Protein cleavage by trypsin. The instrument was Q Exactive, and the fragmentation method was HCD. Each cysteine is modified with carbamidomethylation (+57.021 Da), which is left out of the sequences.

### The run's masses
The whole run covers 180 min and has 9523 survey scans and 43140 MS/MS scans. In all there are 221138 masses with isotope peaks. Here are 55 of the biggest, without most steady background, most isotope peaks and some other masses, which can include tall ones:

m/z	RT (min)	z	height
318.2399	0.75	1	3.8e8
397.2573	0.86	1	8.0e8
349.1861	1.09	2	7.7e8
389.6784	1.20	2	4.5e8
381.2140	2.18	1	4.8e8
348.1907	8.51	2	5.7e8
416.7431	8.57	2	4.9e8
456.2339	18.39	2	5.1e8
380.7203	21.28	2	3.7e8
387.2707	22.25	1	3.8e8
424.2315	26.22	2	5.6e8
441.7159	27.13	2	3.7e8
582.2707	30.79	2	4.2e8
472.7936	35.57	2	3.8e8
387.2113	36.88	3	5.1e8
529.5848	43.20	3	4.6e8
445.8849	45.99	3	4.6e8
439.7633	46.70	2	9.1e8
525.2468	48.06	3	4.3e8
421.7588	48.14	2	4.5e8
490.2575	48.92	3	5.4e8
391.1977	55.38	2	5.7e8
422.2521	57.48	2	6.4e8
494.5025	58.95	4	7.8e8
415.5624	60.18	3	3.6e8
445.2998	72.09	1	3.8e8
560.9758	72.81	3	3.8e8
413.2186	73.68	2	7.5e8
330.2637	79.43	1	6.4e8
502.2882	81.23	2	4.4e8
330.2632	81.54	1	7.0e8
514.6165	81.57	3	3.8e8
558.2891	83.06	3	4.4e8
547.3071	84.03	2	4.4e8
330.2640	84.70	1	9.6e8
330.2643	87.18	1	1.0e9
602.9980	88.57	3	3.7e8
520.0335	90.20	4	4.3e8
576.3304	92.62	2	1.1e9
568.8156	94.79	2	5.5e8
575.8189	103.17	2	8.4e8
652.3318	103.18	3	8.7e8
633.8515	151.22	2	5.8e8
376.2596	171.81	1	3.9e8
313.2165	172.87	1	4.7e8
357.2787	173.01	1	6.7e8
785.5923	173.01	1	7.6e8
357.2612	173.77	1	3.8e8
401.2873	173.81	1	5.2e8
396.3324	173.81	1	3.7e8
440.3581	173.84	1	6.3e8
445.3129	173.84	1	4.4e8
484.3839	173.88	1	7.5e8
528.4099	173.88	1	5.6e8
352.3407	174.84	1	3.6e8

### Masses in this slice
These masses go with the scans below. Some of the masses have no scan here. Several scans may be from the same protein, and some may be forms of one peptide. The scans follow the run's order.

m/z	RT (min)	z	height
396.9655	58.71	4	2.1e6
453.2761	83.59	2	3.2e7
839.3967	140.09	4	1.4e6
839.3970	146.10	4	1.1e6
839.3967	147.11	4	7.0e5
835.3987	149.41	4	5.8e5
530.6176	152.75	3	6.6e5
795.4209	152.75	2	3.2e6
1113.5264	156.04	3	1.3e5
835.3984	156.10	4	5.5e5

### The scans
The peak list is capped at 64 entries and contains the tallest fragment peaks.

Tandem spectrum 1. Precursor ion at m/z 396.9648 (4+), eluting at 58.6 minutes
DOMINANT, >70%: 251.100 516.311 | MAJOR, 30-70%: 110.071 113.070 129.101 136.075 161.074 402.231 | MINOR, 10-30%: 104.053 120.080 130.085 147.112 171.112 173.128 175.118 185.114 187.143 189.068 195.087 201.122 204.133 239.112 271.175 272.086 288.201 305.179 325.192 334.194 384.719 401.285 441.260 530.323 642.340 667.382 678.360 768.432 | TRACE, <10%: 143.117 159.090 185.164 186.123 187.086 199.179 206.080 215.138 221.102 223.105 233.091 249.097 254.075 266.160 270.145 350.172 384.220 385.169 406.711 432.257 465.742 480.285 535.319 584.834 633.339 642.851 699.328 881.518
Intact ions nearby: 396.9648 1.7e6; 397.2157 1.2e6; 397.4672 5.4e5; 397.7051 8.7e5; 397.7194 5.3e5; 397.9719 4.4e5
Candidates, best first:
* IGMDSSILTHKPTGK | 0.99
Identified fragments: 129.101: y_1-H2O, 402.231: y_4, 110.071: Imm-H, 147.112: y_1, 334.194: y_6 2+, 384.719: y_7 2+, 130.085: y_1-NH3, 441.260: y_8 2+, 530.323: y_5, 104.053: Imm-M, 325.192: y_6-H2O 2+, 204.133: y_2, 667.382: y_6, 642.340: y_12 2+, 305.179: y_3, 171.112: b_2, 768.432: y_7, 881.518: y_8, 143.117: a_2, 384.220: y_4-H2O, 186.123: y_2-H2O, 633.339: y_12-H2O 2+, 432.257: y_8-H2O 2+, 584.834: y_11 2+

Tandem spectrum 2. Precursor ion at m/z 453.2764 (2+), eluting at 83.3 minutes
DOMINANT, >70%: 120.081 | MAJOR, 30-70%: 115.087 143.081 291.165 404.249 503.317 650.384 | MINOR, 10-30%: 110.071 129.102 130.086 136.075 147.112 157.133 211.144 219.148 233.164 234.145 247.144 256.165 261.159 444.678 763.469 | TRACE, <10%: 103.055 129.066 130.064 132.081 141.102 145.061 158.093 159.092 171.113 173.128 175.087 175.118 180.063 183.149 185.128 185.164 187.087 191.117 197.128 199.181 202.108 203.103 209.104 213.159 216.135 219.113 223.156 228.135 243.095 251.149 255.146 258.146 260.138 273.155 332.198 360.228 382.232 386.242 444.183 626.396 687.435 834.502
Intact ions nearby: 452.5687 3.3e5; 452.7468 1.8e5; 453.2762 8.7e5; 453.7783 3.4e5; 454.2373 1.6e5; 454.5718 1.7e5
Candidates, best first:
* AAIFVIGSK | 0.99
Identified fragments: 120.081: Imm-F, 650.384: y_6, 115.087: a_2, 291.165: y_3, 404.249: y_4, 503.317: y_5, 143.081: b_2, 233.164: IF-CO internal, 129.102: y_1-H2O, 261.159: IF internal, 147.112: y_1, 763.469: y_7, 256.165: b_3, 130.086: y_1-NH3, 234.145: y_2, 157.133: AI-CO internal, 247.144: FV internal, 219.148: FV-CO internal, 360.228: IFV internal, 185.164: VI-CO internal, 273.155: y_3-H2O, 216.135: y_2-H2O, 185.128: AI internal, 213.159: VI internal, 386.242: y_4-H2O, 332.198: AIF internal, 171.113: IG internal, 258.146: IGS internal, 834.502: y_8, 145.061: GS internal

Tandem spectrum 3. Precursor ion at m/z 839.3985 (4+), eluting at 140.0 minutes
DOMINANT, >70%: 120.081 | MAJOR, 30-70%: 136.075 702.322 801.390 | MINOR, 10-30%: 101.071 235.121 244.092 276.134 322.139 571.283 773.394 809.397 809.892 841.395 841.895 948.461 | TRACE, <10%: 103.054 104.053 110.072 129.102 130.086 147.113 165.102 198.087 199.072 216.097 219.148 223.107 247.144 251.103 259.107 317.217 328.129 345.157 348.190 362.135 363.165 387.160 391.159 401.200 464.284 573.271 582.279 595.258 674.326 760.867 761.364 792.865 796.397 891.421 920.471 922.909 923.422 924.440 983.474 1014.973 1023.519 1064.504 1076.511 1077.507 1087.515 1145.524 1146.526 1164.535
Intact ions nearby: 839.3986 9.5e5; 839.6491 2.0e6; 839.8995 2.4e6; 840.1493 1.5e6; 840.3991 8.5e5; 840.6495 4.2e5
Candidates, best first:
* DRDIAMVFQSYALYPHM(ox)NVYQNM(ox)AFGLK | 0.98
Identified fragments: 120.081: Imm-F, 801.390: b_7, 136.075: Imm-Y, 702.322: b_6, 773.394: a_7, 276.134: FQ internal, 948.461: b_8, 841.895: y_14 2+ isotope, 809.892: y_14-CH4SO 2+ isotope, 571.283: b_5, 841.395: y_14 2+, 809.397: y_14-CH4SO 2+, 322.139: SYA internal, 101.071: Imm-Q, 104.053: Imm-M, 223.107: SY-CO internal, 147.113: y_1, 674.326: a_6, 198.087: QS-H2O internal, 129.102: y_1-H2O, 761.364: y_13-CH4SO 2+ isotope, 345.157: FQS-H2O internal, 251.103: SY internal, 110.072: Imm-H, 317.217: y_3, 573.271: b_10-H2O 2+, 582.279: b_10 2+, 792.865: y_13 2+, 130.086: y_1-NH3, 247.144: VF internal, 219.148: VF-CO internal, 1087.515: y_9, 760.867: y_13-CH4SO 2+, 1146.526: b_10-NH3, 1077.507: b_9 isotope, 464.284: y_4, 922.909: y_15 2+, 1145.524: b_10-H2O, 796.397: y_7, 216.097: QS internal, 401.200: b_7 2+, 387.160: b_3, 1014.973: y_17 2+, 1076.511: b_9, 348.190: YAL internal, 1023.519: y_9-CH4SO, 363.165: FQS internal

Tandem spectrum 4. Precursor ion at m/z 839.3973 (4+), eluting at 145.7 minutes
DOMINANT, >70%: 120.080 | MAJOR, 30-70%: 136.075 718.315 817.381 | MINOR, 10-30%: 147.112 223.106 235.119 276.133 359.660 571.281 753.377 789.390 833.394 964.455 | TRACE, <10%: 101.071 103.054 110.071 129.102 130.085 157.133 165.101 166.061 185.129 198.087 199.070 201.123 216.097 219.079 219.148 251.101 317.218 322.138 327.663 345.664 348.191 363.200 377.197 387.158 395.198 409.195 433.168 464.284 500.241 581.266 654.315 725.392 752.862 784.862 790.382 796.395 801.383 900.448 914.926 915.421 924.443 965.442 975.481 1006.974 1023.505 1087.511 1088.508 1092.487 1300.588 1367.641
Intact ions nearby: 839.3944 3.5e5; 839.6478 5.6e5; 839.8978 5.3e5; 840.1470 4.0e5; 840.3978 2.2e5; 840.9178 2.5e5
Same precursor as scan 3, but 6 min later. A modification may sit on another residue here, which would move the fragments between the two sites. The peaks in common include that scan's b_3, b_5, y_1, y_3, y_4, y_7 and y_9.
Candidates, best first:
* DRDIAM(ox)VFQSYALYPHMNVYQNM(ox)AFGLK | 0.99
Identified fragments: 120.080: Imm-F, 718.315: b_6, 136.075: Imm-Y, 817.381: b_7, 359.660: b_6 2+, 571.281: b_5, 235.119: PH internal, 833.394: y_14 2+, 789.390: a_7, 276.133: FQ internal, 964.455: b_8, 223.106: SY-CO internal, 147.112: y_1, 915.421: y_15 2+ isotope, 251.101: SY internal, 110.071: Imm-H, 322.138: SYA internal, 752.862: y_13-CH4SO 2+, 101.071: Imm-Q, 317.218: y_3, 784.862: y_13 2+, 409.195: b_7 2+, 129.102: y_1-H2O, 1006.974: y_17 2+, 654.315: b_6-CH4SO, 198.087: QS-H2O internal, 1088.508: y_18 2+, 130.085: y_1-NH3, 216.097: QS internal, 464.284: y_4, 914.926: y_15 2+, 500.241: b_4, 1092.487: b_9, 348.191: YAL internal, 387.158: b_3, 581.266: b_10-H2O 2+, 924.443: y_8, 157.133: IA-CO internal, 185.129: IA internal, 1087.511: y_9, 796.395: y_7, 900.448: b_8-CH4SO, 219.079: AM(ox) internal

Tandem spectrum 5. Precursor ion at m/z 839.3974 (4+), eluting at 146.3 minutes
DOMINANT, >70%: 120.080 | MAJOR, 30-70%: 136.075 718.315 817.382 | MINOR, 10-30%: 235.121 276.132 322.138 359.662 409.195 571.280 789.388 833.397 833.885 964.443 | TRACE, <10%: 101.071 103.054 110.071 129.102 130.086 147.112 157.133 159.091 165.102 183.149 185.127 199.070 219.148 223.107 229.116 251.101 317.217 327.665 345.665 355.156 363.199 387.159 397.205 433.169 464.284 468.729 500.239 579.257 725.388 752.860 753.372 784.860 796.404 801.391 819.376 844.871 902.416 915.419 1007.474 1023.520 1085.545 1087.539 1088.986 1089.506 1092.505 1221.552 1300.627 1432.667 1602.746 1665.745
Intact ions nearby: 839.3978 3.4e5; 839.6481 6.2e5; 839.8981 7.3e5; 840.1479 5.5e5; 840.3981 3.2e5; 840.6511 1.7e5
Same precursor as scan 4. Shared peaks include scan 4's b_8, b_9, y_1, y_3, y_4, y_7, y_13 2+ and y_14 2+.
Candidates, best first:
* DRDIAM(ox)VFQSYALYPHMNVYQNM(ox)AFGLK | 0.98
Identified fragments: 120.080: Imm-F, 136.075: Imm-Y, 718.315: b_6, 817.382: b_7, 359.662: b_6 2+, 571.280: b_5, 789.388: a_7, 833.397: y_14 2+, 322.138: SYA internal, 276.132: FQ internal, 409.195: b_7 2+, 964.443: b_8, 129.102: y_1-H2O, 251.101: SY internal, 147.112: y_1, 110.071: Imm-H, 223.107: SY-CO internal, 801.391: y_14-CH4SO 2+, 101.071: Imm-Q, 130.086: y_1-NH3, 185.127: IA internal, 317.217: y_3, 157.133: IA-CO internal, 784.860: y_13 2+, 229.116: DI internal, 464.284: y_4, 387.159: b_3, 500.239: b_4, 1023.520: y_9-CH4SO, 796.404: y_7, 1092.505: b_9, 1300.627: y_11

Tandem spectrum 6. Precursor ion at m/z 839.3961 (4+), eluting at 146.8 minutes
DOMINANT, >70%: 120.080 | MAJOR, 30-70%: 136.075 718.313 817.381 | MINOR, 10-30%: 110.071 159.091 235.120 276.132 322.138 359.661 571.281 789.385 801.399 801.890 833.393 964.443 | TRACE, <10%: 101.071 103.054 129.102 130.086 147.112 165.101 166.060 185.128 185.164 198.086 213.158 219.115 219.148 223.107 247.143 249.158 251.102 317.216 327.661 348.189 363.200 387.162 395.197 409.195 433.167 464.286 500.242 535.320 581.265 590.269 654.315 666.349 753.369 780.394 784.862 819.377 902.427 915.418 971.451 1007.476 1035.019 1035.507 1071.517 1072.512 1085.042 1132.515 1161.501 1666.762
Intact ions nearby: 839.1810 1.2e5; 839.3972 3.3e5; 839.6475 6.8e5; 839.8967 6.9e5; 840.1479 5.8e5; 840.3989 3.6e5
The same precursor as scan 4. A modification may sit on another residue here, which would move the fragments between the two sites. Shared peaks include that scan's b_7, b_7 2+, b_8, y_1, y_3, y_4, y_13 2+ and y_14 2+.
Candidates, best first:
* DRDIAM(ox)VFQSYALYPHM(ox)NVYQNMAFGLK | 0.98
Identified fragments: 120.080: Imm-F, 136.075: Imm-Y, 718.313: b_6, 817.381: b_7, 359.661: b_6 2+, 571.281: b_5, 833.393: y_14 2+, 789.385: a_7, 276.132: FQ internal, 322.138: SYA internal, 964.443: b_8, 110.071: Imm-H, 147.112: y_1, 409.195: b_7 2+, 784.862: y_13 2+, 464.286: y_4, 251.102: SY internal, 223.107: SY-CO internal, 101.071: Imm-Q, 130.086: y_1-NH3, 500.242: b_4, 317.216: y_3, 129.102: y_1-H2O, 1072.512: y_9 isotope, 654.315: b_6-CH4SO, 1071.517: y_9, 971.451: y_16 2+, 535.320: y_5, 590.269: b_10 2+, 348.189: YAL internal, 780.394: y_7, 581.265: b_10-H2O 2+, 219.148: VF-CO internal, 666.349: y_6, 247.143: VF internal, 185.128: IA internal, 387.162: b_3

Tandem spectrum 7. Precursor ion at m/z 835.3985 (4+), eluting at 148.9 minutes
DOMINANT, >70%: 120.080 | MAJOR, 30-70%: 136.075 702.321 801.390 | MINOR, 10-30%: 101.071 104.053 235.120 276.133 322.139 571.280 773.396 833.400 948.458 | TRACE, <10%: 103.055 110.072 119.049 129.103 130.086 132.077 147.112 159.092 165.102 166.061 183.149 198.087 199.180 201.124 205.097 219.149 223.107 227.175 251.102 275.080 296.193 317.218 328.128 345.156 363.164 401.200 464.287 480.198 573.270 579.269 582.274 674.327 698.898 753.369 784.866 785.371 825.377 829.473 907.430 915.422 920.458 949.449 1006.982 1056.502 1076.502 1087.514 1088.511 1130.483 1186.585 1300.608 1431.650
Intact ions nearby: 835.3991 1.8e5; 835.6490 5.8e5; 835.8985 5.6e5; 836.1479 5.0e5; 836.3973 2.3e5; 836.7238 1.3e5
Against scan 6, the neutral mass is about 15.99 Da lighter. Shared peaks include that scan's b_5, y_1, y_3, y_4, y_13 2+ and y_14 2+. Moved by the same mass, divided by the ion's charge: that scan's b_6 to 702.321, b_7 to 801.390, b_7 2+ to 401.200, b_8 to 948.458, b_10 2+ to 582.274.
Candidates, best first:
* DRDIAMVFQSYALYPHMNVYQNM(ox)AFGLK | 0.99
Identified fragments: 120.080: Imm-F, 801.390: b_7, 136.075: Imm-Y, 702.321: b_6, 773.396: a_7, 276.133: FQ internal, 571.280: b_5, 948.458: b_8, 322.139: SYA internal, 833.400: y_14 2+, 104.053: Imm-M, 101.071: Imm-Q, 147.112: y_1, 223.107: SY-CO internal, 251.102: SY internal, 785.371: y_13 2+ isotope, 110.072: Imm-H, 1088.511: y_18 2+, 784.866: y_13 2+, 464.287: y_4, 674.327: a_6, 317.218: y_3, 130.086: y_1-NH3, 401.200: b_7 2+, 129.103: y_1-H2O, 345.156: MNV internal, 1006.982: y_17 2+, 1300.608: y_11, 1087.514: y_9, 573.270: b_10-H2O 2+, 579.269: PHMNV internal, 920.458: a_8, 205.097: FG internal, 1076.502: b_9, 363.164: FQS internal, 1431.650: y_12, 480.198: PHMN internal, 582.274: b_10 2+, 1186.585: y_10, 907.430: y_8-NH3

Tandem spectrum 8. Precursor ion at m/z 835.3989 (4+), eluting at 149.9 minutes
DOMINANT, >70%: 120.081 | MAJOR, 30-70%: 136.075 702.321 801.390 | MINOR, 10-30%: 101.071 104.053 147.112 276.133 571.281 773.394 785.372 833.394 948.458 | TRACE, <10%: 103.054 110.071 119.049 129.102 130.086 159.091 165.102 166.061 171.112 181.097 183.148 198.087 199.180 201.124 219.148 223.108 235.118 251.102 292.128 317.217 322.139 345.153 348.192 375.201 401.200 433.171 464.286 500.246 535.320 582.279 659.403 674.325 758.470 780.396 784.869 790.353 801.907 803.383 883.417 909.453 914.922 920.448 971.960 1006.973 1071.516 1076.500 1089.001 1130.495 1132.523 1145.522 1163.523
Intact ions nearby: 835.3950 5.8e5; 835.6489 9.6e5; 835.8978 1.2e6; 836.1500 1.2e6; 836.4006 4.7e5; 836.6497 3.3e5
The same precursor as scan 7. A modification may sit on another residue here, which would move the fragments between the two sites. Recurring here: scan 7's b_9, b_10 2+, y_1, y_3, y_4, y_13 2+, y_14 2+ and y_17 2+.
Candidates, best first:
* DRDIAMVFQSYALYPHM(ox)NVYQNMAFGLK | 0.95
Identified fragments: 120.081: Imm-F, 801.390: b_7, 136.075: Imm-Y, 702.321: b_6, 833.394: y_14 2+, 276.133: FQ internal, 773.394: a_7, 948.458: b_8, 571.281: b_5, 147.112: y_1, 101.071: Imm-Q, 104.053: Imm-M, 785.372: y_13 2+ isotope, 235.118: PH internal, 110.071: Imm-H, 784.869: y_13 2+, 223.108: SY-CO internal, 129.102: y_1-H2O, 464.286: y_4, 317.217: y_3, 130.086: y_1-NH3, 322.139: SYA internal, 674.325: a_6, 1071.516: y_9, 1006.973: y_17 2+, 251.102: SY internal, 780.396: y_7, 914.922: y_15 2+, 535.320: y_5, 582.279: b_10 2+, 1145.522: b_10-H2O, 401.200: b_7 2+, 348.192: YAL internal, 1076.500: b_9, 292.128: YQ internal, 500.246: b_4, 171.112: GL internal, 375.201: VFQ internal

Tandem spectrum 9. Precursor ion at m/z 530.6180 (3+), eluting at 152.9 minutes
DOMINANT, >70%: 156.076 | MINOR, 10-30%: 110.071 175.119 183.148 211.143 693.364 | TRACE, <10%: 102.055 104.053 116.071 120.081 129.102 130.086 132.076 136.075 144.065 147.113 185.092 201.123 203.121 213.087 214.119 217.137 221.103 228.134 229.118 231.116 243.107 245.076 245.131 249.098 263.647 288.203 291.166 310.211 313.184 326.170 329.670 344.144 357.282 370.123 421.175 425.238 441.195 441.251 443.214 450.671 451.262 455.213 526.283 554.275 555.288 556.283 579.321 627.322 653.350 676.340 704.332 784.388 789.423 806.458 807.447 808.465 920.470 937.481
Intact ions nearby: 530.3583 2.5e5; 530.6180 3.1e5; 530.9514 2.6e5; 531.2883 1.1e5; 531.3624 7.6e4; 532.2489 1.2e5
Candidates, best first:
* VEDPIVMLNQYLR | 0.99
Identified fragments: 693.364: y_5, 175.119: y_1, 104.053: Imm-M, 136.075: Imm-Y, 310.211: PIV internal, 806.458: y_6, 451.262: y_3, 579.321: y_4, 653.350: b_6, 554.275: b_5, 344.144: b_3, 937.481: y_7, 201.123: a_2, 288.203: y_2, 326.170: DPI internal, 441.195: b_4, 676.340: y_5-NH3, 229.118: b_2, 784.388: b_7, 789.423: y_6-NH3, 425.238: DPIV internal, 526.283: a_5, 455.213: EDPI internal, 441.251: PIVM internal, 102.055: Imm-E, 920.470: y_7-NH3

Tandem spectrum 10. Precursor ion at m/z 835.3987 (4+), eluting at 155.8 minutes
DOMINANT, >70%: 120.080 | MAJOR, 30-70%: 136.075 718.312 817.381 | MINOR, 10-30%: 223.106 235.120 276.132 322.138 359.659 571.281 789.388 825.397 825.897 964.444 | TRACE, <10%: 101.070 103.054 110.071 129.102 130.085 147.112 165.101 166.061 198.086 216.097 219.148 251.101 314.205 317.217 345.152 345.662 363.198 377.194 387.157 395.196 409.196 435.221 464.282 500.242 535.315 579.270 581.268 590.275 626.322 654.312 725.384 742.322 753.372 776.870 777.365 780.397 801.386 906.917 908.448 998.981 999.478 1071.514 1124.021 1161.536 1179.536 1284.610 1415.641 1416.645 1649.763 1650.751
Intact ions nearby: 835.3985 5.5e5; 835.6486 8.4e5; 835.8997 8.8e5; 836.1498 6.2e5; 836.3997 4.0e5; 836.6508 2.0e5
Same precursor as scan 7, but 7 min later. A modification may sit on another residue here, which would move the fragments between the two sites. Recurring here: that scan's b_5, y_1, y_3 and y_4.
Candidates, best first:
* DRDIAM(ox)VFQSYALYPHMNVYQNMAFGLK | 0.99
Identified fragments: 120.080: Imm-F, 136.075: Imm-Y, 718.312: b_6, 817.381: b_7, 571.281: b_5, 359.659: b_6 2+, 825.897: y_14 2+ isotope, 276.132: FQ internal, 789.388: a_7, 825.397: y_14 2+, 322.138: SYA internal, 964.444: b_8, 223.106: SY-CO internal, 110.071: Imm-H, 147.112: y_1, 409.196: b_7 2+, 317.217: y_3, 101.070: Imm-Q, 777.365: y_13 2+ isotope, 464.282: y_4, 999.478: y_17 2+ isotope, 129.102: y_1-H2O, 251.101: SY internal, 776.870: y_13 2+, 906.917: y_15 2+, 654.312: b_6-CH4SO, 908.448: y_8, 1416.645: y_12 isotope, 1649.763: y_14, 500.242: b_4, 1284.610: y_11, 780.397: y_7, 535.315: y_5, 198.086: QS-H2O internal, 579.270: PHMNV internal, 1179.536: b_10, 130.085: y_1-NH3, 1071.514: y_9, 581.268: b_10-H2O 2+, 216.097: QS internal, 998.981: y_17 2+, 1415.641: y_12, 387.157: b_3, 590.275: b_10 2+, 1124.021: y_19 2+, 1161.536: b_10-H2O, 435.221: SYAL internal

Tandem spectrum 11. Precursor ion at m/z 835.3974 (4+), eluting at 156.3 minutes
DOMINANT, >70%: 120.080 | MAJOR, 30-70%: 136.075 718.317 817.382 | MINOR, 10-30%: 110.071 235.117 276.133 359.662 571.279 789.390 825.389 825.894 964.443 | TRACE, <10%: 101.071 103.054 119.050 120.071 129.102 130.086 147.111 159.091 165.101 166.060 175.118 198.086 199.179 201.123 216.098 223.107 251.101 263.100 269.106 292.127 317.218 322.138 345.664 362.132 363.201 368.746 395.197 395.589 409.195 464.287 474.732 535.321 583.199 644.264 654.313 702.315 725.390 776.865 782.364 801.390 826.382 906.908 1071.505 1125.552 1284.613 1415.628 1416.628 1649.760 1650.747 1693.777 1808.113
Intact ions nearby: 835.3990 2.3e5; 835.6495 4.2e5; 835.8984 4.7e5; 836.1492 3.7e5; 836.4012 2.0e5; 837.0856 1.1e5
The same precursor as scan 7, but 7 min later. A modification may sit on another residue here, which would move the fragments between the two sites. Recurring here: that scan's b_5, y_1, y_3 and y_4.
Candidates, best first:
* DRDIAM(ox)VFQSYALYPHMNVYQNMAFGLK | 0.90
Identified fragments: 120.080: Imm-F, 136.075: Imm-Y, 718.317: b_6, 817.382: b_7, 359.662: b_6 2+, 571.279: b_5, 789.390: a_7, 825.894: y_14 2+ isotope, 276.133: FQ internal, 235.117: PH internal, 964.443: b_8, 110.071: Imm-H, 825.389: y_14 2+, 129.102: y_1-H2O, 409.195: b_7 2+, 322.138: SYA internal, 101.071: Imm-Q, 776.865: y_13 2+, 251.101: SY internal, 1071.505: y_9, 223.107: SY-CO internal, 464.287: y_4, 147.111: y_1, 317.218: y_3, 1649.760: y_14, 535.321: y_5, 198.086: QS-H2O internal, 216.098: QS internal, 654.313: b_6-CH4SO, 292.127: YQ internal, 269.106: HM internal, 130.086: y_1-NH3, 906.908: y_15 2+, 1284.613: y_11

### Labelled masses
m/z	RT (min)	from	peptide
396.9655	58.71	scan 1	IGMDSSILTHKPTGK
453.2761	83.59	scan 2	AAIFVIGSK
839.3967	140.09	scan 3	DRDIAMVFQSYALYPHM(ox)NVYQNM(ox)AFGLK
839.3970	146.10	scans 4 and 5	DRDIAM(ox)VFQSYALYPHMNVYQNM(ox)AFGLK
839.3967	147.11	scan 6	DRDIAM(ox)VFQSYALYPHM(ox)NVYQNMAFGLK
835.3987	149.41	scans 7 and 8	DRDIAMVFQSYALYPHMNVYQNM(ox)AFGLK
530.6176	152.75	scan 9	VEDPIVMLNQYLR
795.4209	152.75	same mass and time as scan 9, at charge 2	VEDPIVMLNQYLR
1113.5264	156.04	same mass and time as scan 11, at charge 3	DRDIAM(ox)VFQSYALYPHMNVYQNMAFGLK
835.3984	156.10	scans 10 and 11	DRDIAM(ox)VFQSYALYPHMNVYQNMAFGLK